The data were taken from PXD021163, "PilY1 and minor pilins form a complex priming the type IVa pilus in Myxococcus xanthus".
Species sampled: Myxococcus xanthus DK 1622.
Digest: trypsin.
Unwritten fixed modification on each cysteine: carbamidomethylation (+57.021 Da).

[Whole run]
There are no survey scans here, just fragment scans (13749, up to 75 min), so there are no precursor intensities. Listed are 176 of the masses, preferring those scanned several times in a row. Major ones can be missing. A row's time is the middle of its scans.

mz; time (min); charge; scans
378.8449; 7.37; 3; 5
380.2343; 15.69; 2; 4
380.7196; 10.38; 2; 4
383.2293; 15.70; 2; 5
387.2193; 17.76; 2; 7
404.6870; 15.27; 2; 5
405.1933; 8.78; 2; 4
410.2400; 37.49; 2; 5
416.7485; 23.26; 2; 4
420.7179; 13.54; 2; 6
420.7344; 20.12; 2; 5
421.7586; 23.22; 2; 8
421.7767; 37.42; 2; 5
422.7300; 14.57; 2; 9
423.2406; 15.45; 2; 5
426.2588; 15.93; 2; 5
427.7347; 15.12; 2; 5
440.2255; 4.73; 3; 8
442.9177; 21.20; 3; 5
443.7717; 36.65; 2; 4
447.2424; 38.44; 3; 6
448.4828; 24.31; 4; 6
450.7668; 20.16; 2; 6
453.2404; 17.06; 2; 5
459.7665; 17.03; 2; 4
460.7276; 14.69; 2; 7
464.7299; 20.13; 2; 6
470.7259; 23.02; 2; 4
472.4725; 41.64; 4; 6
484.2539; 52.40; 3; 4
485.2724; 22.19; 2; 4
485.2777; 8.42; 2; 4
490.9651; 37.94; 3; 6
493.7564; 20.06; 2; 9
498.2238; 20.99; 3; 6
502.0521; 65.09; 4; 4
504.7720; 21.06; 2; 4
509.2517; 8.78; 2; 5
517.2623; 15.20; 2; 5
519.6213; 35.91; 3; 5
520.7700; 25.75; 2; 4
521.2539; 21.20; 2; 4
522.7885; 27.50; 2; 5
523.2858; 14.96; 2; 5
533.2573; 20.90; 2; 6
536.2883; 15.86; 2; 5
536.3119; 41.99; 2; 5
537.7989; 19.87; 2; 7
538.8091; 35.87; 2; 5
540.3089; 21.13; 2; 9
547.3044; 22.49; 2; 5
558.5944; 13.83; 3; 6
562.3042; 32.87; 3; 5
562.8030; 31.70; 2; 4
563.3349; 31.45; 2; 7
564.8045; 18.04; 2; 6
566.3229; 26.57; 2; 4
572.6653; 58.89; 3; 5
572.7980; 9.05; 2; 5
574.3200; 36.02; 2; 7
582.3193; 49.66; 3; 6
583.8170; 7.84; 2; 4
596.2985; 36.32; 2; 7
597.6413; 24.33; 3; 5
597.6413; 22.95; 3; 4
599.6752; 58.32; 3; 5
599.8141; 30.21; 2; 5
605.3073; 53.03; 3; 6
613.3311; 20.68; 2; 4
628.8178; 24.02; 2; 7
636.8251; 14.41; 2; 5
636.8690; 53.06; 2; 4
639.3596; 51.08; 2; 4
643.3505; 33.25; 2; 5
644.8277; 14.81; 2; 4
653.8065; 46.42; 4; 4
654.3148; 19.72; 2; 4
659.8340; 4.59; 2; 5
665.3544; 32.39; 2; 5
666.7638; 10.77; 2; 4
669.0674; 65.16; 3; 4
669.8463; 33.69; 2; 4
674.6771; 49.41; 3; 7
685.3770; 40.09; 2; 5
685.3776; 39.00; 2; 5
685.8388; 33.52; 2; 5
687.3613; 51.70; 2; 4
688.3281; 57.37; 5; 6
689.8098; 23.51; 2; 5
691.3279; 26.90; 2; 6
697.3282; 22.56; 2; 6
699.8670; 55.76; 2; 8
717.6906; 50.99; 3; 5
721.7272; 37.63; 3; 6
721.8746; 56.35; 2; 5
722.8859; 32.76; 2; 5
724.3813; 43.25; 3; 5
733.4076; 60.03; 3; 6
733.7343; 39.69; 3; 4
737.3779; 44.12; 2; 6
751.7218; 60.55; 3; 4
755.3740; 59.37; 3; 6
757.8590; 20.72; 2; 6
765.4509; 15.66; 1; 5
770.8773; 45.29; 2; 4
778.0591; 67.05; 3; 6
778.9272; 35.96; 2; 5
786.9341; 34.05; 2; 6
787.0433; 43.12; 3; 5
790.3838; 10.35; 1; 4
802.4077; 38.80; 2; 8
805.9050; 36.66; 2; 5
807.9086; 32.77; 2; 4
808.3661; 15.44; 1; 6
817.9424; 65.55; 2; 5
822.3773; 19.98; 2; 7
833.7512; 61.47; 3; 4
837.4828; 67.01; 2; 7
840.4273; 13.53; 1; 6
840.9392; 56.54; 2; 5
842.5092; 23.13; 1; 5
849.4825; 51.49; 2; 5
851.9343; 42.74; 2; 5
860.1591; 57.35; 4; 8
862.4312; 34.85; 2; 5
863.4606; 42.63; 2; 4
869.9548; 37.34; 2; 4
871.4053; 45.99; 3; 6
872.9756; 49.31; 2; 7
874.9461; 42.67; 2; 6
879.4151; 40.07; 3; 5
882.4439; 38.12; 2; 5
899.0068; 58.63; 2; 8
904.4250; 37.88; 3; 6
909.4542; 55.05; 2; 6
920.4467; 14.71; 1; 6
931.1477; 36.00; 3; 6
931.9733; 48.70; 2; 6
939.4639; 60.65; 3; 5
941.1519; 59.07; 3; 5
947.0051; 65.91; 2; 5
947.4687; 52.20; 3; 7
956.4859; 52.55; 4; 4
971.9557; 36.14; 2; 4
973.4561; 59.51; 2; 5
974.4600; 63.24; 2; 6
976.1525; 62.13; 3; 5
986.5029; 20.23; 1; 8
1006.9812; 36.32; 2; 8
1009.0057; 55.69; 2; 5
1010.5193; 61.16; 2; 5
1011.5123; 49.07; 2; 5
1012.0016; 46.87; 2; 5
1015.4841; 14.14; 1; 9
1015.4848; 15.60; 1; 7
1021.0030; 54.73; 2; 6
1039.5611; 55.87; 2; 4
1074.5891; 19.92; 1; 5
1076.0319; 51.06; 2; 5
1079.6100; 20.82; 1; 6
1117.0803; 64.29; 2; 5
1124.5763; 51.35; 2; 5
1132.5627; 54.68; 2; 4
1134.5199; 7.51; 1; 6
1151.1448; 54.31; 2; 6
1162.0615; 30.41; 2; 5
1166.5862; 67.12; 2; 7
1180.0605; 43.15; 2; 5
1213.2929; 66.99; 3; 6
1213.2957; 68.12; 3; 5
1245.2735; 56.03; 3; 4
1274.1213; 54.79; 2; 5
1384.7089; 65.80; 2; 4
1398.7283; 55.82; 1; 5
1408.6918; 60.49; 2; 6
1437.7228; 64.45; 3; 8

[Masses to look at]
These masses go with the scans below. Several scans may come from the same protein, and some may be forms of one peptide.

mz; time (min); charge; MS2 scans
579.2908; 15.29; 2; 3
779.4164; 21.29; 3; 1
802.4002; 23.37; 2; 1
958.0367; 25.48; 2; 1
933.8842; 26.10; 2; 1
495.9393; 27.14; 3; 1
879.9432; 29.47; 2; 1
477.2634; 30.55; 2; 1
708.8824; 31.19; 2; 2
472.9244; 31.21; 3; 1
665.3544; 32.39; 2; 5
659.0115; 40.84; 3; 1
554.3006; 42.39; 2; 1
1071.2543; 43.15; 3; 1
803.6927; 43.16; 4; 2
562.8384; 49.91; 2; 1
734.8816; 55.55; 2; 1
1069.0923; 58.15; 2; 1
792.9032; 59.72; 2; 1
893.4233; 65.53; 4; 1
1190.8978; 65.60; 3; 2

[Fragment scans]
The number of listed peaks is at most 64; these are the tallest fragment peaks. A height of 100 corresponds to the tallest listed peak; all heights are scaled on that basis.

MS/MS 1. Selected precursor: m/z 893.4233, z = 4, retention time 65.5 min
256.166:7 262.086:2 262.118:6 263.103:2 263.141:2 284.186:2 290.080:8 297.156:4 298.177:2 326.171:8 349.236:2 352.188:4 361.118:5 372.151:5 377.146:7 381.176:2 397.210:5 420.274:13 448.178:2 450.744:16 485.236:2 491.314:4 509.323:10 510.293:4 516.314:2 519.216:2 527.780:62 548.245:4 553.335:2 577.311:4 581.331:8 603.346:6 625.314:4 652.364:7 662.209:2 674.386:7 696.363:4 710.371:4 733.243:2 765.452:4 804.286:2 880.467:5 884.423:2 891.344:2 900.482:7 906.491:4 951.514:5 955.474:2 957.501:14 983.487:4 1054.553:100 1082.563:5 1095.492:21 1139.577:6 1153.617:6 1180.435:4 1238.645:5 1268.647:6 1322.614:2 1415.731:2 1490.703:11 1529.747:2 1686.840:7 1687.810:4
Peaks accounted for: 516.314 y4; 603.346 y5 +S; 674.386 y6 +A; 900.482 y8 +PE; 450.744 y8 2+; 957.501 y9 +G; 1054.553 y10 +P; 527.780 y10 2+; 1153.617 y11 +V; 577.311 y11 2+; 1268.647 y12 +D; 1415.731 y13 +F; 1529.747 y14 +N; 256.166 b3 +ALA; 581.331 b6 +PEV; 652.364 b7 +A; 765.452 b8 +L; 880.467 b9 +D; 951.514 b10 +A; 1082.563 b11 +M; 1139.577 b12 +G; 1238.645 b13 +V; 553.335 a6; 262.086 internal-CE-CO; 262.118 internal-NF; 263.103 internal-FD; 290.080 internal-CE; 326.171 internal-PEV; 361.118 internal-CEA; 372.151 internal-DAAN; 377.146 internal-NFD; 381.176 internal-PGPE; 397.210 internal-APEV; 510.293 internal-PEVAL
Top candidate: ALAPEVALDAMGVCEAEGDAANFDVPGPEASVLER
Confidence in the match: very high
Other contenders: none found

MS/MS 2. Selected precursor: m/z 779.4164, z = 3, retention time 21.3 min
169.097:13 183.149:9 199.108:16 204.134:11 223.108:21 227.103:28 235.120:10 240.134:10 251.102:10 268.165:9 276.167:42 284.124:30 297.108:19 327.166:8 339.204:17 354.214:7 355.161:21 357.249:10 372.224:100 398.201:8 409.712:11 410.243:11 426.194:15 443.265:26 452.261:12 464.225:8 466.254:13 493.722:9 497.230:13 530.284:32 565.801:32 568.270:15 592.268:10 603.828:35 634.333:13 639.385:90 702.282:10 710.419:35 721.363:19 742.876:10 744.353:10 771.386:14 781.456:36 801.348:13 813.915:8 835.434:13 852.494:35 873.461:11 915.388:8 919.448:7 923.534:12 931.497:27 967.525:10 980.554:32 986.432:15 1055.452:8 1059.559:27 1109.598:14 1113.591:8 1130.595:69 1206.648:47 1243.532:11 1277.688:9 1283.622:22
Peaks accounted for: 204.134 y2 +GK; 372.224 y4 +PA; 443.265 y5 +A; 639.385 y7 +PV; 710.419 y8 +A; 781.456 y9 +A; 852.494 y10 +A; 923.534 y11 +A; 980.554 y12 +G; 1109.598 y13 +E; 1206.648 y14 +P; 603.828 y14 2+; 1277.688 y15 +A; 634.333 b6; 721.363 b7 +S; 409.712 b8 2+ +P; 931.497 b9 +I; 466.254 b9 2+; 1059.559 b10 +Q; 530.284 b10 2+; 1130.595 b11 +A; 565.801 b11 2+; 742.876 b15 2+; 813.915 b17 2+ +AA; 354.214 y4-H2O; 240.134 b2-H2O; 169.097 b3-H2O 2+; 199.108 internal-EP-CO; 227.103 internal-EP; 235.120 internal-PH; 268.165 internal-APV; 284.124 internal-PEG; 327.166 internal-AASP; 339.204 internal-PIQ; 355.161 internal-APEG; 410.243 internal-PIQA; 464.225 internal-PHAAS
Top candidate: KEPHAASPIQAPEGAAAAPVAPAGK
Confidence in the match: very high
Other contenders: none found
Looks chimeric with: RIPGTDIVDNSDTR/2 at m/z 779.89, with 276.167 y2; 592.268 y5; 919.448 y8; 967.525 b9; 1283.622 b12

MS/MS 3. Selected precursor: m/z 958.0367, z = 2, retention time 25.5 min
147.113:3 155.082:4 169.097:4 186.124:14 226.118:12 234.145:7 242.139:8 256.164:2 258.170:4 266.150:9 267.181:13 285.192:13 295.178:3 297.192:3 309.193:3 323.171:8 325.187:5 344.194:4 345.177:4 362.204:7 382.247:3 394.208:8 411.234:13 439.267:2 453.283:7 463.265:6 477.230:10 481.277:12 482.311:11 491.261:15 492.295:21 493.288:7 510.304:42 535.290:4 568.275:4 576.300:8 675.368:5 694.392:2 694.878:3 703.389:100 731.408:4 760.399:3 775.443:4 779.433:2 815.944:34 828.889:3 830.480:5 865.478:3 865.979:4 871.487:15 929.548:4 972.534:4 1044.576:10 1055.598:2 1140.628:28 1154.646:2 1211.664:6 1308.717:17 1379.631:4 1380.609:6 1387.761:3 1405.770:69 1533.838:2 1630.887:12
Peaks accounted for: 147.113 y1 +K; 234.145 y2 +S; 362.204 y3 +Q; 477.230 y4 +D; 576.300 y5 +V; 675.368 y6 +V; 871.487 y8 +PV; 972.534 y9 +T; 1140.628 y11 +PA; 1211.664 y12 +A; 1308.717 y13 +P; 1405.770 y14 +P; 703.389 y14 2+; 1533.838 y16 +GA; 1630.887 y17 +P; 815.944 y17 2+; 865.478 y18 2+ +V; 186.124 b2 +GK; 285.192 b3 +V; 382.247 b4 +P; 439.267 b5 +G; 510.304 b6 +A; 775.443 b9 +PPA; 1044.576 b12 +PAT; 344.194 y3-H2O; 345.177 y3-NH3; 1387.761 y14-H2O; 694.878 y14-NH3 2+; 169.097 b2-NH3; 267.181 b3-H2O; 492.295 b6-H2O; 463.265 b11-H2O 2+; 482.311 a6; 155.082 internal-PG; 226.118 internal-PGA; 266.150 internal-APP; 323.171 internal-PGAP; 325.187 internal-VPGA; 491.261 internal-PGAPPA; 535.290 internal-PPAPAT; 865.979 y18 2+ M+1
Top candidate: GKVPGAPPAPATPVVVDQSK
Confidence in the match: very high
Other contenders: none found

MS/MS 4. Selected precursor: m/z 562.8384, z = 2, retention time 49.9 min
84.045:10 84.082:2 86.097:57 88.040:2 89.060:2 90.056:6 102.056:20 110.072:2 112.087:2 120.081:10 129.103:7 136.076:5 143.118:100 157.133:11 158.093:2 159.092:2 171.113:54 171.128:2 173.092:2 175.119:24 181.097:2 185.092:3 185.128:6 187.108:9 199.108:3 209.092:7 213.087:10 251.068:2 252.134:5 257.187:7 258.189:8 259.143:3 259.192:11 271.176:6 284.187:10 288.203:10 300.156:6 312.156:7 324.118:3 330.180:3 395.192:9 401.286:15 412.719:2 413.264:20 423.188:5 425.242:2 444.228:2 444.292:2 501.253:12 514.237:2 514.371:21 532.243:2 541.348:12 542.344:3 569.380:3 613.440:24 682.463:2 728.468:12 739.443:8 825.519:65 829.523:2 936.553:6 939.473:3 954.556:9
Peaks accounted for: 175.119 y1 +R; 288.203 y2 +L; 401.286 y3 +L; 514.371 y4 +L; 613.440 y5 +V; 728.468 y6 +D; 825.519 y7 +P; 413.264 y7 2+; 954.556 y8 +E; 171.113 b2 +GI; 300.156 b3 +E; 158.093 y1-NH3; 271.176 y2-NH3; 936.553 y8-H2O; 143.118 a2; 185.092 internal-PD-CO; 213.087 internal-PD; 312.156 internal-PDV; 425.242 internal-PDVL; 84.045 immonium E-H2O; 86.097 immonium L/I; 88.040 immonium D; 102.056 immonium E; 112.087 immonium R-NH3
Top candidate: GIEPDVLLLR
Confidence in the match: very high
Other contenders: none found

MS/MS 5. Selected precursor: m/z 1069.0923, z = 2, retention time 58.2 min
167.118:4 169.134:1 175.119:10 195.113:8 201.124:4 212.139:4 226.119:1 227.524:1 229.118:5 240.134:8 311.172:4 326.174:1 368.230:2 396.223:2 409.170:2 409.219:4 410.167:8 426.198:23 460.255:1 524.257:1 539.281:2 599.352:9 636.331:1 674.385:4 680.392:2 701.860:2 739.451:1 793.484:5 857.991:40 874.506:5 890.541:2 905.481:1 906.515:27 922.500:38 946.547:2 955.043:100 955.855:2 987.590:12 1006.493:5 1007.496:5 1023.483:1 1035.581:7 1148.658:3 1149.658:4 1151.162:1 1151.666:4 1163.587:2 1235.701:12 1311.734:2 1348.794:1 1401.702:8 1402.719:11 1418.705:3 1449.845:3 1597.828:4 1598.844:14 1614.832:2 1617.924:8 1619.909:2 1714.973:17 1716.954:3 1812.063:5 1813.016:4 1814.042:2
Peaks accounted for: 175.119 y1 +R; 599.352 y5; 922.500 y8 +PPE; 1035.581 y9 +I; 1148.658 y10 +I; 1235.701 y11 +S; 1348.794 y12 +I; 1449.845 y13 +T; 1617.924 y15 +PA; 1714.973 y16 +P; 857.991 y16 2+; 906.515 y17 2+ +P; 955.043 y18 2+ +P; 229.118 b2 +EV; 326.174 b3 +P; 905.481 y8-NH3; 1716.954 b17-H2O; 201.124 a2; 167.118 internal-PP-CO; 195.113 internal-PP; 460.255 internal-PPPPA; 1149.658 y10 M+1
Top candidate: EVPPPPATISIIPPEPVLDR
Confidence in the match: high
Other contenders: none found

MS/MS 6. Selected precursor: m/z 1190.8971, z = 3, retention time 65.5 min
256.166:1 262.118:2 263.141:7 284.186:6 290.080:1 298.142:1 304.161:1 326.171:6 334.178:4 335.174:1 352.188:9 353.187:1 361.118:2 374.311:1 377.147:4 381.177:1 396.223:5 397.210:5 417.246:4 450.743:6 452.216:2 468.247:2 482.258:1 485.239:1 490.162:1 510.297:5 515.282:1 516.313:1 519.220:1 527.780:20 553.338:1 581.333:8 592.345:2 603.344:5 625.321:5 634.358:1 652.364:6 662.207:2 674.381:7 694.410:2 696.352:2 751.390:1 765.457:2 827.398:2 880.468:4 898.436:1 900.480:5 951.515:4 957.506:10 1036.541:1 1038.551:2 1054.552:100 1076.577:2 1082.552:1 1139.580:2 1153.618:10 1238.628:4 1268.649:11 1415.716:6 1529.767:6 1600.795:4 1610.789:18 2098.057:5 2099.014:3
The same neutral mass as scan 1, in a different charge state and at about the same time. Recurring here: that scan's y8 2+, y9, y10, y10 2+, y11, y12, y13 and y14.
Peaks accounted for: 304.161 y2 +ER; 417.246 y3 +L; 516.313 y4 +V; 603.344 y5 +S; 674.381 y6 +A; 900.480 y8 +PE; 450.743 y8 2+; 957.506 y9 +G; 1054.552 y10 +P; 527.780 y10 2+; 1153.618 y11 +V; 1268.649 y12 +D; 1415.716 y13 +F; 1529.767 y14 +N; 1600.795 y15 +A; 256.166 b3 +ALA; 482.258 b5 +PE; 581.333 b6 +V; 652.364 b7 +A; 765.457 b8 +L; 880.468 b9 +D; 951.515 b10 +A; 1082.552 b11 +M; 1139.580 b12 +G; 1238.628 b13 +V; 1036.541 y10-H2O; 634.358 b7-H2O; 553.338 a6; 262.118 internal-NF; 290.080 internal-CE; 298.142 internal-APE; 326.171 internal-PEV; 361.118 internal-CEA; 377.147 internal-NFD; 381.177 internal-PGPE; 397.210 internal-APEV; 452.216 internal-PGPEA; 490.162 internal-CEAE; 625.321 internal-PEVALD
Top candidate: ALAPEVALDAMGVCEAEGDAANFDVPGPEASVLER
Confidence in the match: very high
Other contenders: none found

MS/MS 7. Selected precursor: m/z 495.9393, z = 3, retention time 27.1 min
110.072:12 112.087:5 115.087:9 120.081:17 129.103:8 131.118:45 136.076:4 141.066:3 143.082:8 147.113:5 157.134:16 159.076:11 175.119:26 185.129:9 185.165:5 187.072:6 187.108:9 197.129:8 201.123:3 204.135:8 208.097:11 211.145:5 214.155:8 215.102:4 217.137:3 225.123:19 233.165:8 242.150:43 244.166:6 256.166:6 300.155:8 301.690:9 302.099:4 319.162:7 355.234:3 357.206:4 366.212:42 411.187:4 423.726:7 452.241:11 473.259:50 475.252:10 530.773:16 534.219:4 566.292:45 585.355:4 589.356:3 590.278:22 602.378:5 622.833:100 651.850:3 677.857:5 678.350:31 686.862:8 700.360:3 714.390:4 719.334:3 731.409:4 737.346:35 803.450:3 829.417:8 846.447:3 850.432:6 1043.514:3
Peaks accounted for: 175.119 y1 +R; 602.378 y5; 301.690 y5 2+; 731.409 y6 +E; 366.212 y6 2+; 846.447 y7 +D; 423.726 y7 2+; 473.259 y8 2+ +V; 530.773 y9 2+ +D; 566.292 y10 2+ +A; 622.833 y11 2+ +L; 686.862 y12 2+ +Q; 242.150 b2 +LQ; 355.234 b3 +L; 714.390 y6-NH3; 357.206 y6-H2O 2+; 829.417 y7-NH3; 1043.514 y9-NH3; 677.857 y12-H2O 2+; 678.350 y12-NH3 2+; 225.123 b2-NH3; 214.155 a2; 157.134 internal-LA-CO; 159.076 internal-AD-CO; 185.129 internal-LA; 187.072 internal-AD; 187.108 internal-DV-CO; 201.123 internal-TV; 215.102 internal-DV; 300.155 internal-LAD; 112.087 immonium R-NH3
Top candidate: LQLADVDEATVRR
Confidence in the match: very high
Other contenders: none found

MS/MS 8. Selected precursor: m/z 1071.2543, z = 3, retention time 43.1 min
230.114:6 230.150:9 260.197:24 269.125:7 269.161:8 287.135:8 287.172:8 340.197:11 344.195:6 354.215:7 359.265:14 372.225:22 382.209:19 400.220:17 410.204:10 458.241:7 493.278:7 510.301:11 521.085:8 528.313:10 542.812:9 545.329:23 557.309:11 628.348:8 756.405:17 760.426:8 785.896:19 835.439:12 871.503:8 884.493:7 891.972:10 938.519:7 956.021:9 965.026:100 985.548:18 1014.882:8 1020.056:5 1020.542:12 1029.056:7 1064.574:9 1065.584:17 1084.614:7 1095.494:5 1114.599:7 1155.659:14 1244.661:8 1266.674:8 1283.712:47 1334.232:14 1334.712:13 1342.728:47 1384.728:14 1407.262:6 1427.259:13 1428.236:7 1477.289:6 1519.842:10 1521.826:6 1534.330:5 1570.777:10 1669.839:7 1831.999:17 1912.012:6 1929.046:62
Peaks accounted for: 260.197 y2 +LK; 359.265 y3 +V; 545.329 y5 +AD; 1519.842 y14; 760.426 y14 2+; 1831.999 y18; 1929.046 y19 +P; 965.026 y19 2+; 1029.056 y20 2+ +Q; 1064.574 y21 2+ +A; 1244.661 y24 2+ +FNV; 1342.728 y26 2+ +PV; 400.220 b5; 528.313 b6 +K; 871.503 b9 +PVF; 985.548 b10 +N; 493.278 b10 2+; 1084.614 b11 +V; 542.812 b11 2+; 1155.659 b12 +A; 1283.712 b13 +Q; 1334.232 b27 2+; 1427.259 b29 2+ +AD; 1912.012 y19-NH3; 956.021 y19-H2O 2+; 1020.056 y20-H2O 2+; 1020.542 y20-NH3 2+; 1477.289 y29-NH3 2+; 382.209 b5-H2O; 510.301 b6-H2O; 1266.674 b13-NH3; 372.225 a5; 1065.584 p-NH3 3+; 230.114 internal-AGT; 230.150 internal-TK; 269.161 internal-GTK-H2O; 287.172 internal-GTK; 344.195 internal-PVF; 410.204 internal-QPPS; 458.241 internal-PVFN; 557.309 internal-PVFNV; 628.348 internal-PVFNVA
Top candidate: GIAGTKPVFNVAQPPSGAPVERPLPADADVLK
Confidence in the match: high
Other contenders: none found

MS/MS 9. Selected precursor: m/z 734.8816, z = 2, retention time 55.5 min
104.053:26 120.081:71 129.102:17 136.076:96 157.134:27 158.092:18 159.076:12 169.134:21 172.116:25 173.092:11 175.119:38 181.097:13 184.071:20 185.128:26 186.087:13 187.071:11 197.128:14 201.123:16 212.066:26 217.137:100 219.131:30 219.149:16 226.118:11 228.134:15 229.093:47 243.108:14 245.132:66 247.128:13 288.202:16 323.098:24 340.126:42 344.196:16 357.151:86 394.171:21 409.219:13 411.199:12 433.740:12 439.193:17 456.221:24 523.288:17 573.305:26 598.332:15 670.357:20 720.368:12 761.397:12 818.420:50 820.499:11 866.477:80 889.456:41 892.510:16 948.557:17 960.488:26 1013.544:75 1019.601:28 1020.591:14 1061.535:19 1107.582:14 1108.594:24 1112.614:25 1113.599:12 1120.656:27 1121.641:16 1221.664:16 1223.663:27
Peaks accounted for: 523.288 y5; 670.357 y6 +F; 866.477 y8 +PV; 433.740 y8 2+; 1013.544 y9 +F; 1112.614 y10 +V; 229.093 b2 +NN; 357.151 b3 +Q; 456.221 b4 +V; 129.102 y1-H2O; 212.066 b2-NH3; 340.126 b3-NH3; 439.193 b4-NH3; 344.196 internal-VFP; 573.305 internal-PVFSAA; 120.081 immonium F
Top candidate: NNQVFPVFSAAFK
Confidence in the match: very high
Other contenders: none found

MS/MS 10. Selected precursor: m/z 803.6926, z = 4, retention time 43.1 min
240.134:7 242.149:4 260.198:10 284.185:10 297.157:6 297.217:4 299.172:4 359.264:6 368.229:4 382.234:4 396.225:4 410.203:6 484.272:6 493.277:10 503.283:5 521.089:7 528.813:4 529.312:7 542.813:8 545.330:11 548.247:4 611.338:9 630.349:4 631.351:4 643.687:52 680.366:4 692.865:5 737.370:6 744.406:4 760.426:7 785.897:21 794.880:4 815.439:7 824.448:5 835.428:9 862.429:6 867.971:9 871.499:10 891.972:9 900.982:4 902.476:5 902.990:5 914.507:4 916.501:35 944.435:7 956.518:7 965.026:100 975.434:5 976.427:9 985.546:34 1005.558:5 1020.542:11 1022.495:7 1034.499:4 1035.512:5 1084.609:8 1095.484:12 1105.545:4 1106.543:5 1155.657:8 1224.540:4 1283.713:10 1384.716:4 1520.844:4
The same neutral mass as scan 8, in a different charge state and at about the same time. Shared peaks include scan 8's b11 2+, b12, b13, y2, y3, y5, y14 2+ and y19 2+.
Peaks accounted for: 260.198 y2 +LK; 359.264 y3 +V; 545.330 y5 +AD; 760.426 y14 2+; 824.448 y16 2+ +GA; 867.971 y17 2+ +S; 916.501 y18 2+ +P; 611.338 y18 3+; 965.026 y19 2+ +P; 643.687 y19 3+; 242.149 b3 +GIA; 299.172 b4 +G; 871.499 b9; 985.546 b10 +N; 493.277 b10 2+; 1084.609 b11 +V; 542.813 b11 2+; 1155.657 b12 +A; 1283.713 b13 +Q; 815.439 y16-H2O 2+; 956.518 y19-NH3 2+; 1020.542 y20-NH3 2+; 484.272 b10-H2O 2+; 297.157 internal-AQP; 396.225 internal-VAQP; 410.203 internal-QPPS
Top candidate: GIAGTKPVFNVAQPPSGAPVERPLPADADVLK
Confidence in the match: high
Other contenders: none found

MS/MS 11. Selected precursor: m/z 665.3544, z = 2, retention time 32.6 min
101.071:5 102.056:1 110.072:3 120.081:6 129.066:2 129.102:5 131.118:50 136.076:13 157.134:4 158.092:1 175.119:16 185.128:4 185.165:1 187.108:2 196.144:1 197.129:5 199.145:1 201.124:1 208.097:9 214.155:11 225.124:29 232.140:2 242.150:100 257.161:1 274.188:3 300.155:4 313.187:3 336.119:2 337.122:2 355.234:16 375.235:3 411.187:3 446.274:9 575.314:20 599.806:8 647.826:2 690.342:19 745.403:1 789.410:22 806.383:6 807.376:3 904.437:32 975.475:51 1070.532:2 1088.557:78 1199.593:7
Against scan 7, this peptide measures about 156.10 Da lighter. The peaks in common include that scan's b2, b3 and y1. Shifted by that mass: that scan's y5 to 446.274 (y4 here), y6 to 575.314 (y5 here), y7 to 690.342 (y6 here).
Peaks accounted for: 175.119 y1 +R; 274.188 y2 +V; 375.235 y3 +T; 446.274 y4 +A; 575.314 y5 +E; 690.342 y6 +D; 789.410 y7 +V; 904.437 y8 +D; 975.475 y9 +A; 1088.557 y10 +L; 242.150 b2 +LQ; 355.234 b3 +L; 158.092 y1-NH3; 257.161 y2-NH3; 1199.593 y11-NH3; 599.806 y11-H2O 2+; 225.124 b2-NH3; 214.155 a2; 157.134 internal-LA-CO; 185.128 internal-LA; 201.124 internal-TV; 300.155 internal-LAD; 313.187 internal-QLA; 101.071 immonium Q; 102.056 immonium E
Top candidate: LQLADVDEATVR
Confidence in the match: very high
Other contenders: none found

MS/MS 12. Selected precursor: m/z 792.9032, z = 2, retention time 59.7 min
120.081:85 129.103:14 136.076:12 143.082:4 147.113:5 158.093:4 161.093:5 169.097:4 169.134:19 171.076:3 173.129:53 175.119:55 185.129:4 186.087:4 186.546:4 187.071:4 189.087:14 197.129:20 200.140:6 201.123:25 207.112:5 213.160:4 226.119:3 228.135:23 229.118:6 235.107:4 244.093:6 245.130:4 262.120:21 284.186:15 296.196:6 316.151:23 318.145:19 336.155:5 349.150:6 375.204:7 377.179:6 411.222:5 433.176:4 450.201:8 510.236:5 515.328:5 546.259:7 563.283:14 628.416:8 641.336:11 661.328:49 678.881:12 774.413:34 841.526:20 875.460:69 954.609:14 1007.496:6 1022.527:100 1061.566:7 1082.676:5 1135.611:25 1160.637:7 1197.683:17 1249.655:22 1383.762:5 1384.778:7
Peaks accounted for: 175.119 y1 +R; 377.179 y3 +SD; 661.328 y6 +GNL; 774.413 y7 +L; 875.460 y8 +T; 1022.527 y9 +F; 1135.611 y10 +L; 1249.655 y11 +N; 189.087 b2 +TS; 336.155 b3 +F; 450.201 b4 +N; 563.283 b5 +L; 158.093 y1-NH3; 171.076 b2-H2O; 318.145 b3-H2O; 433.176 b4-NH3; 546.259 b5-NH3; 161.093 a2; 200.140 internal-NL-CO; 207.112 internal-SF-CO; 228.135 internal-NL; 235.107 internal-SF; 262.120 internal-FN; 349.150 internal-SFN; 375.204 internal-FNL; 120.081 immonium F
Top candidate: TSFNLFTLGNLSDR
Confidence in the match: very high
Other contenders: none found
Looks chimeric with: SIDANGALNVLQVLR/2 at m/z 791.95, with 201.123 b2; 316.151 b3; 515.328 y4; 628.416 y5; 841.526 y7; 954.609 y8; 1082.676 y10

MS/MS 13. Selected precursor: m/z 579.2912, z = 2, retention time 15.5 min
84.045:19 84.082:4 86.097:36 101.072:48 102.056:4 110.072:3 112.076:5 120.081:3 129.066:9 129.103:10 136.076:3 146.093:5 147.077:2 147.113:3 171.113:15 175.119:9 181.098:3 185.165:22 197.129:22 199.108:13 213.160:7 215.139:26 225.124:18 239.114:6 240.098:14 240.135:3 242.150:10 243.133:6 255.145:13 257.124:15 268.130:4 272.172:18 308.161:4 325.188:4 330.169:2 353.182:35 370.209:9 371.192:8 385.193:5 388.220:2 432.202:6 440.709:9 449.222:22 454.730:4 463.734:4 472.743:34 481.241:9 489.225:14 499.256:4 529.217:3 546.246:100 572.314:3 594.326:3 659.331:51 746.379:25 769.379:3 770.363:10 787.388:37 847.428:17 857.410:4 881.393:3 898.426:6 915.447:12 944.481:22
Peaks accounted for: 175.119 y1 +R; 272.172 y2 +P; 432.202 y3 +C; 489.225 y4 +G; 546.246 y5 +G; 659.331 y6 +L; 330.169 y6 2+; 787.388 y7 +Q; 915.447 y8 +Q; 243.133 b2 +EL; 371.192 b3 +Q; 499.256 b4 +Q; 255.145 y2-NH3; 529.217 y5-NH3; 770.363 y7-NH3; 898.426 y8-NH3; 225.124 b2-H2O; 353.182 b3-H2O; 481.241 b4-H2O; 594.326 b5-H2O; 102.056 a1; 215.139 a2; 171.113 internal-LG; 242.150 internal-LQ; 257.124 internal-QQ; 370.209 internal-LQQ; 84.045 immonium E-H2O; 86.097 immonium L/I; 101.072 immonium Q
Top candidate: ELQQLGGCPR
Confidence in the match: very high
Other contenders: none found

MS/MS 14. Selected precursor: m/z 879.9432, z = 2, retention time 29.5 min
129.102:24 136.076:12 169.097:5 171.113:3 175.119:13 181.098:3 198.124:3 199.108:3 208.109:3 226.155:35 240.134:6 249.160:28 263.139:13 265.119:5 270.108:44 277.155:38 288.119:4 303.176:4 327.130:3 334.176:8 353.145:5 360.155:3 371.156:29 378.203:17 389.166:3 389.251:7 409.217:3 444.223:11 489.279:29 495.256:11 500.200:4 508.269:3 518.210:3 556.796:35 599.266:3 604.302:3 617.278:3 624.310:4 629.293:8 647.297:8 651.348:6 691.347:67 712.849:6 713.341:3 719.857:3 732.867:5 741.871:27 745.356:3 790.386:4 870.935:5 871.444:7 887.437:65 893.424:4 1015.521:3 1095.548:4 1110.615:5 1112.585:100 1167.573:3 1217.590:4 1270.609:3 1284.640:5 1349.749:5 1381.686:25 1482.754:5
Peaks accounted for: 175.119 y1 +R; 303.176 y2 +Q; 489.279 y4 +SV; 604.302 y5 +D; 790.386 y6 +W; 887.437 y7 +P; 444.223 y7 2+; 508.269 y8 2+ +K; 1112.585 y9 +P; 556.796 y9 2+; 1284.640 y11 +GD; 1381.686 y12 +P; 691.347 y12 2+; 741.871 y13 2+ +T; 277.155 b2 +LY; 378.203 b3 +T; 647.297 b6 +PGD; 1270.609 b11; 1095.548 y9-NH3; 732.867 y13-H2O 2+; 629.293 b6-H2O; 719.857 b13-H2O 2+; 249.160 a2; 870.935 p-H2O 2+; 171.113 internal-TP-CO; 181.098 internal-TP-H2O; 199.108 internal-TP; 226.155 internal-PK; 265.119 internal-YT; 270.108 internal-PGD; 371.156 internal-TPGD; 495.256 internal-PGDPK; 624.310 internal-PKPWD; 136.076 immonium Y; 871.444 p-H2O 2+ M+1
Top candidate: LYTPGDPKPWDSVQR
Confidence in the match: very high
Other contenders: none found

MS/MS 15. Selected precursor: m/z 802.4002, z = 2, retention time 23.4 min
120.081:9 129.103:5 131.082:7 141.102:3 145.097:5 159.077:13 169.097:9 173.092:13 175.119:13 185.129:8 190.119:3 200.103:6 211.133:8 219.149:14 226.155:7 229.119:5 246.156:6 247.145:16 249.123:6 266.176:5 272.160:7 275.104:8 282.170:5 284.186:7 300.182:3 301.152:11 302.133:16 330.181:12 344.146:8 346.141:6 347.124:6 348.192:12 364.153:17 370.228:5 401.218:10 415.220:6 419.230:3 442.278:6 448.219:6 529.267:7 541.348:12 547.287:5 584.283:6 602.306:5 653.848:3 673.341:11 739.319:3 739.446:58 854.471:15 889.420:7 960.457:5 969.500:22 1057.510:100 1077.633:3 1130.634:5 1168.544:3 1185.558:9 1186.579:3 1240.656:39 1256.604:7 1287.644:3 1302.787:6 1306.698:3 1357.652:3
Peaks accounted for: 175.119 y1 +R; 442.278 y4 +PAV; 602.306 y5 +C; 673.341 y6 +A; 889.420 y8 +SE; 960.457 y9 +A; 1057.510 y10 +P; 1185.558 y11 +Q; 1256.604 y12 +A; 1357.652 y13 +T; 247.145 b2 +VF; 348.192 b3 +T; 419.230 b4 +A; 547.287 b5 +Q; 1168.544 y11-NH3; 584.283 y11-H2O 2+; 330.181 b3-H2O; 401.218 b4-H2O; 219.149 a2; 301.152 internal-TAQ; 448.219 internal-FTAQ; 120.081 immonium F
Top candidate: VFTAQPASEACPAVR
Confidence in the match: very high
Other contenders: none found

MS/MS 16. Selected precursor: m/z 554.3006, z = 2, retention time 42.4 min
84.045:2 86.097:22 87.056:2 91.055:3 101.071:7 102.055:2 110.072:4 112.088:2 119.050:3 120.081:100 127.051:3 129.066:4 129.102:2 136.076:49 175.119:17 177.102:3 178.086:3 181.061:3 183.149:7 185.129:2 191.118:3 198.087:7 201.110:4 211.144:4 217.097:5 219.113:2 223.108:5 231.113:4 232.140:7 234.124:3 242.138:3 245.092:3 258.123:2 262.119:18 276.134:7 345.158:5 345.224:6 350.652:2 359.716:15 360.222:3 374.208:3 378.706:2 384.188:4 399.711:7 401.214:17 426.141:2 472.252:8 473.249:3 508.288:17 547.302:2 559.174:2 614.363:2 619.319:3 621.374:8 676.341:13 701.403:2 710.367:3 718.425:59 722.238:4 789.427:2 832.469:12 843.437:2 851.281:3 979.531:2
Peaks accounted for: 175.119 y1 +R; 232.140 y2 +G; 345.224 y3 +L; 508.288 y4 +Y; 621.374 y5 +L; 718.425 y6 +P; 359.716 y6 2+; 832.469 y7 +N; 979.531 y8 +F; 129.066 b2 +GA; 276.134 b3 +F; 701.403 y6-NH3; 258.123 b3-H2O; 101.071 a2; 183.149 internal-PL-CO; 191.118 internal-AF-CO; 211.144 internal-PL; 219.113 internal-AF; 234.124 internal-FN-CO; 262.119 internal-FN; 374.208 internal-PLY; 472.252 internal-FNPL; 86.097 immonium L/I; 87.056 immonium N; 112.088 immonium R-NH3; 120.081 immonium F; 136.076 immonium Y
Top candidate: GAFNPLYLGR
Confidence in the match: very high
Other contenders: none found

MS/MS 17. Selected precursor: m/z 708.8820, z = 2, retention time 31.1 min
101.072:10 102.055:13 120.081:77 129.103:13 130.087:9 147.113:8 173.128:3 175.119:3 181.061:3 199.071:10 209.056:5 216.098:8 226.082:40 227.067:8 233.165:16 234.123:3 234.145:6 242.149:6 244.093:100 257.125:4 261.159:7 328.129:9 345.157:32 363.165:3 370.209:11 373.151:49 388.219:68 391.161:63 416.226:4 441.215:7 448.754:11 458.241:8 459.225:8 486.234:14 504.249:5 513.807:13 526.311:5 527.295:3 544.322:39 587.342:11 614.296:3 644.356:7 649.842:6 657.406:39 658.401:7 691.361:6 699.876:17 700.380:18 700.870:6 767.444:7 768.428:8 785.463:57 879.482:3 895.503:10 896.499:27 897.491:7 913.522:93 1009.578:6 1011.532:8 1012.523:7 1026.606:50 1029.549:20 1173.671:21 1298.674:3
Peaks accounted for: 147.113 y1 +K; 234.145 y2 +S; 388.219 y4 +PG; 544.322 y5 +R; 657.406 y6 +L; 785.463 y7 +Q; 913.522 y8 +Q; 1026.606 y9 +L; 513.807 y9 2+; 1173.671 y10 +F; 587.342 y10 2+; 644.356 y11 2+ +N; 244.093 b2 +EN; 391.161 b3 +F; 504.249 b4 +L; 1029.549 b8; 129.103 y1-H2O; 130.087 y1-NH3; 370.209 y4-H2O; 526.311 y5-H2O; 527.295 y5-NH3; 895.503 y8-H2O; 896.499 y8-NH3; 448.754 y8-NH3 2+; 1009.578 y9-NH3; 226.082 b2-H2O; 227.067 b2-NH3; 373.151 b3-H2O; 486.234 b4-H2O; 614.296 b5-H2O; 1011.532 b8-H2O; 1012.523 b8-NH3; 102.055 a1; 216.098 a2; 363.165 a3; 699.876 p-H2O 2+; 233.165 internal-FL-CO; 242.149 internal-LQ; 257.125 internal-QQ; 261.159 internal-FL; 101.072 immonium Q; 120.081 immonium F; 700.380 p-H2O 2+ M+1
Top candidate: ENFLQQLRPGSK
Confidence in the match: very high
Other contenders: none found

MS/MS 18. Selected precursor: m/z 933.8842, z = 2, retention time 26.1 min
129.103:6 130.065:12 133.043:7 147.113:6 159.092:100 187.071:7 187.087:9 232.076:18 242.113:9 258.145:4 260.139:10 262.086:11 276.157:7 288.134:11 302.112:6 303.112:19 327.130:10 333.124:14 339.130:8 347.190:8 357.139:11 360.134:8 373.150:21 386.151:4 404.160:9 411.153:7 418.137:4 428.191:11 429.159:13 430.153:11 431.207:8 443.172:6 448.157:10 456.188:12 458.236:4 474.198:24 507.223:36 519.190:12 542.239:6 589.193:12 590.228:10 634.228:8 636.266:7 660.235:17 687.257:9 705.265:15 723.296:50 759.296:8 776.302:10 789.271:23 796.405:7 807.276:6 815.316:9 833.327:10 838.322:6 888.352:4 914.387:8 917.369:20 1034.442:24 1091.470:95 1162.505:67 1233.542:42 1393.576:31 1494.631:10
Peaks accounted for: 147.113 y1 +K; 276.157 y2 +E; 347.190 y3 +A; 507.223 y4 +C; 636.266 y5 +E; 723.296 y6 +S; 838.322 y7 +D; 1034.442 y9 +VP; 1091.470 y10 +G; 1162.505 y11 +A; 1233.542 y12 +A; 1393.576 y13 +C; 1494.631 y14 +T; 187.071 b2 +AD; 373.150 b3 +W; 474.198 b4 +T; 634.228 b5 +C; 705.265 b6 +A; 776.302 b7 +A; 833.327 b8 +G; 129.103 y1-H2O; 258.145 y2-H2O; 917.369 y8-H2O; 456.188 b4-H2O; 687.257 b6-H2O; 815.316 b8-H2O; 914.387 b9-H2O; 232.076 internal-CA; 260.139 internal-WT-CO; 262.086 internal-TC; 288.134 internal-WT; 302.112 internal-DW; 303.112 internal-CAA; 333.124 internal-TCA; 360.134 internal-CAAG; 404.160 internal-TCAA; 429.159 internal-PDSE; 589.193 internal-PDSEC; 133.043 immonium C(cam); 159.092 immonium W
Top candidate: ADWTCAAGVPDSECAEK
Confidence in the match: very high
Other contenders: none found

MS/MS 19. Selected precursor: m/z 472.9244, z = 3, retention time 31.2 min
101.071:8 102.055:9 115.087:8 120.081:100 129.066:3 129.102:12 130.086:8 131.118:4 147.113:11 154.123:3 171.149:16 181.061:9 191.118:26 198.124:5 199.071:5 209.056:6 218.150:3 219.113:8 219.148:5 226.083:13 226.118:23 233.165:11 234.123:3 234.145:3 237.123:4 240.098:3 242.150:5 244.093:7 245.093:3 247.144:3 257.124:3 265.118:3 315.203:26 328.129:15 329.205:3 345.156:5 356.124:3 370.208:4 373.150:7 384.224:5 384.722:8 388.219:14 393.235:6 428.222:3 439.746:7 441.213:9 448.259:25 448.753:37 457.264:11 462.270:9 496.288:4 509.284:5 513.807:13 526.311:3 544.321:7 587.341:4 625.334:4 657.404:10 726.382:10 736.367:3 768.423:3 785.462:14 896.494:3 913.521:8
Same neutral mass as scan 17, in a different charge state and at about the same time. Shared peaks include scan 17's y2, y4, y5, y6, y7, y8, y9 2+ and y10 2+.
Peaks accounted for: 147.113 y1 +K; 234.145 y2 +S; 388.219 y4 +PG; 544.321 y5 +R; 657.404 y6 +L; 329.205 y6 2+; 785.462 y7 +Q; 393.235 y7 2+; 913.521 y8 +Q; 457.264 y8 2+; 513.807 y9 2+ +L; 587.341 y10 2+ +F; 244.093 b2 +EN; 129.102 y1-H2O; 130.086 y1-NH3; 370.208 y4-H2O; 526.311 y5-H2O; 384.722 y7-NH3 2+; 896.494 y8-NH3; 448.259 y8-H2O 2+; 448.753 y8-NH3 2+; 226.083 b2-H2O; 373.150 b3-H2O; 102.055 a1; 242.150 internal-LQ; 257.124 internal-QQ; 101.071 immonium Q; 120.081 immonium F
Top candidate: ENFLQQLRPGSK
Confidence in the match: very high
Other contenders: none found
Looks chimeric with: AFTYFPAK/2 at m/z 472.75, with 218.150 y2; 219.113 b2; 315.203 y3; 462.270 y4; 625.334 y5; 726.382 y6

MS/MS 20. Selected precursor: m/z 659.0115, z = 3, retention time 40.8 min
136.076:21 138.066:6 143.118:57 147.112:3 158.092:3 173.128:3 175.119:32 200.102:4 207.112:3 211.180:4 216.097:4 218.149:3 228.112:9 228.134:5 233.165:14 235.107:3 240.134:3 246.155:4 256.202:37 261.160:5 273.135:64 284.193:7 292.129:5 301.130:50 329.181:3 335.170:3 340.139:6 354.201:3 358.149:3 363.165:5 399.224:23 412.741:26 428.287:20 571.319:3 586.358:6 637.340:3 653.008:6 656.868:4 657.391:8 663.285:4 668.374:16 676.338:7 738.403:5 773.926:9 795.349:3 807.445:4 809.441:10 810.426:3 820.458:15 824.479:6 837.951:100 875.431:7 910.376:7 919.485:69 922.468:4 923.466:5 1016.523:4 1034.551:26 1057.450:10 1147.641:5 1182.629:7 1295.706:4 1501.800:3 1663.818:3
Peaks accounted for: 175.119 y1 +R; 571.319 y5; 668.374 y6 +P; 824.479 y7 +R; 412.741 y7 2+; 656.868 y11 2+; 738.403 y12 2+ +Y; 773.926 y13 2+ +A; 809.441 y14 2+ +A; 837.951 y15 2+ +G; 919.485 y16 2+ +Y; 301.130 b2 +HY; 358.149 b3 +G; 663.285 b6 +AAY; 158.092 y1-NH3; 807.445 y7-NH3; 922.468 y8-NH3; 1182.629 y10-NH3; 1295.706 y11-NH3; 340.139 b3-H2O; 273.135 a2; 653.008 p-H2O 3+; 200.102 internal-GAA; 207.112 internal-AY-CO; 233.165 internal-LF-CO; 235.107 internal-AY; 261.160 internal-LF; 292.129 internal-YGA; 363.165 internal-YGAA; 136.076 immonium Y
Top candidate: HYGAAYLFLDRPGPLER
Confidence in the match: very high
Other contenders: none found

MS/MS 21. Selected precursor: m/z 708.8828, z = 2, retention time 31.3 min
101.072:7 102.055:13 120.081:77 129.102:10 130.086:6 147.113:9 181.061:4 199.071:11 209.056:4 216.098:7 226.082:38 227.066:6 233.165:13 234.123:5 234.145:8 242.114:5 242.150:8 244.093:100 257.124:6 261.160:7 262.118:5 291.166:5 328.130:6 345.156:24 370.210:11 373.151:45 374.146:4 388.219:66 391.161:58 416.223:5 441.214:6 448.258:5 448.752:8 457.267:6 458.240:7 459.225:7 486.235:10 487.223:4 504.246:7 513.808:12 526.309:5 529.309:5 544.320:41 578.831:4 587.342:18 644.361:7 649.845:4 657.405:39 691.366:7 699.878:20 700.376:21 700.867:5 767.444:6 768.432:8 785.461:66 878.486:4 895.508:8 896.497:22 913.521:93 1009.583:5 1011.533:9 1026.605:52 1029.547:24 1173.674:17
The same neutral mass as scan 19, at another charge and at about the same time. The peaks in common include that scan's y4, y5, y6, y7, y8, y8 2+, y9 2+ and y10 2+.
Peaks accounted for: 147.113 y1 +K; 234.145 y2 +S; 291.166 y3 +G; 388.219 y4 +P; 544.320 y5 +R; 657.405 y6 +L; 785.461 y7 +Q; 913.521 y8 +Q; 457.267 y8 2+; 1026.605 y9 +L; 513.808 y9 2+; 1173.674 y10 +F; 587.342 y10 2+; 644.361 y11 2+ +N; 244.093 b2 +EN; 391.161 b3 +F; 504.246 b4 +L; 1029.547 b8; 129.102 y1-H2O; 130.086 y1-NH3; 370.210 y4-H2O; 526.309 y5-H2O; 768.432 y7-NH3; 895.508 y8-H2O; 896.497 y8-NH3; 448.258 y8-H2O 2+; 448.752 y8-NH3 2+; 1009.583 y9-NH3; 578.831 y10-NH3 2+; 226.082 b2-H2O; 227.066 b2-NH3; 373.151 b3-H2O; 486.235 b4-H2O; 487.223 b4-NH3; 1011.533 b8-H2O; 102.055 a1; 216.098 a2; 699.878 p-H2O 2+; 700.376 p-NH3 2+; 233.165 internal-FL-CO; 234.123 internal-NF-CO; 242.114 internal-PGS; 242.150 internal-LQ; 257.124 internal-QQ; 261.160 internal-FL; 262.118 internal-NF; 101.072 immonium Q; 120.081 immonium F
Top candidate: ENFLQQLRPGSK
Confidence in the match: very high
Other contenders: none found

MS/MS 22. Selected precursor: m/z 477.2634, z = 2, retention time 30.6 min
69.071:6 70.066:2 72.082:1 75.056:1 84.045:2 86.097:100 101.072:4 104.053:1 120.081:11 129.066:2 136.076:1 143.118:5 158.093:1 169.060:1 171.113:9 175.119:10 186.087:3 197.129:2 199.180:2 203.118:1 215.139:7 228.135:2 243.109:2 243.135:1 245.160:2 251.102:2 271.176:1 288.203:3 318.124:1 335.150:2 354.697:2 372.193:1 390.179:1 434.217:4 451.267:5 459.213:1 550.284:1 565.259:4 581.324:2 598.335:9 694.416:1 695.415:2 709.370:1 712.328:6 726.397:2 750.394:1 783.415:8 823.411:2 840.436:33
Peaks accounted for: 175.119 y1 +R; 288.203 y2 +L; 451.267 y3 +Y; 598.335 y4 +F; 726.397 y5 +Q; 783.415 y6 +G; 840.436 y7 +G; 171.113 b2 +IG; 228.135 b3 +G; 158.093 y1-NH3; 271.176 y2-NH3; 709.370 y5-NH3; 823.411 y7-NH3; 143.118 a2; 186.087 internal-GQ; 243.109 internal-GGQ; 390.179 internal-GGQF; 84.045 immonium Q-NH3; 86.097 immonium L/I; 101.072 immonium Q; 120.081 immonium F; 136.076 immonium Y
Top candidate: IGGQFYLR
Confidence in the match: very high
Other contenders: none found

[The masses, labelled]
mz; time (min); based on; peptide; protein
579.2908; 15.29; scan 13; ELQQLGGCPR; Uncharacterized protein (Q1D4F9)
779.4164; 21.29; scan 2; KEPHAASPIQAPEGAAAAPVAPAGK; Lipoprotein (Q1D1K7)
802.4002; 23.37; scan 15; VFTAQPASEACPAVR; Ig-like domain-containing protein (Q1D413)
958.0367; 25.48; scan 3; GKVPGAPPAPATPVVVDQSK; Lipoprotein (Q1D1K7)
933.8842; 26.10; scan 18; ADWTCAAGVPDSECAEK; Uncharacterized protein (Q1D142)
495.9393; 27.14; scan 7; LQLADVDEATVRR; Uncharacterized protein (Q1D4F9)
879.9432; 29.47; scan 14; LYTPGDPKPWDSVQR; Uncharacterized protein (Q1D4F9)
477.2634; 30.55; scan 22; IGGQFYLR; Uncharacterized protein (Q1D9M7)
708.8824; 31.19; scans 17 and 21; ENFLQQLRPGSK; Uncharacterized protein (Q1D4F9)
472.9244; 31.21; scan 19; ENFLQQLRPGSK; Uncharacterized protein (Q1D4F9)
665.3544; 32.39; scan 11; LQLADVDEATVR; Uncharacterized protein (Q1D4F9)
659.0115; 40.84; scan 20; HYGAAYLFLDRPGPLER; Uncharacterized protein (Q1D9M7)
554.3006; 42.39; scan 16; GAFNPLYLGR; Uncharacterized protein (Q1D9M7)
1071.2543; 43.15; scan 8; GIAGTKPVFNVAQPPSGAPVERPLPADADVLK; Lipoprotein (Q1D1K7)
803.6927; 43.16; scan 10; GIAGTKPVFNVAQPPSGAPVERPLPADADVLK; Lipoprotein (Q1D1K7)
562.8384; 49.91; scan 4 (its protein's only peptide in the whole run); GIEPDVLLLR; Chromosome segregation protein SMC (Q1D0V4) (rests on one peptide)
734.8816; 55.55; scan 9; NNQVFPVFSAAFK; Uncharacterized protein (Q1D142)
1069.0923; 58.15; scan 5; EVPPPPATISIIPPEPVLDR; Uncharacterized protein (Q1D142)
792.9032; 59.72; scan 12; TSFNLFTLGNLSDR; Uncharacterized protein (Q1D9M7)
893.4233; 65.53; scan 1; ALAPEVALDAMGVCEAEGDAANFDVPGPEASVLER; Uncharacterized protein (Q1D4F9)
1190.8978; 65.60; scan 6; ALAPEVALDAMGVCEAEGDAANFDVPGPEASVLER; Uncharacterized protein (Q1D4F9)

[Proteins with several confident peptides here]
- Scans 1, 6, 7, 11, 13, 14, 17, 19 and 21: 6 peptides of Uncharacterized protein (MXAN_4289, Q1D4F9). These scans cover residues 174-186, 290-304, 343-387 and 444-455 of its 496 residues.
- Scans 2, 3, 8 and 10: 3 peptides of Lipoprotein (MXAN_5315, Q1D1K7). These scans cover residues 68-92, 145-164 and 194-225 of its 304 residues.
- Scans 5, 9 and 18: 3 peptides of Uncharacterized protein (MXAN_5488, Q1D142). These scans cover residues 140-156, 300-312 and 409-428 of its 568 residues.
- Scans 12, 16, 20 and 22: 4 peptides of Uncharacterized protein (MXAN_2426, Q1D9M7). These scans cover residues 127-134 and 435-475 of its 545 residues.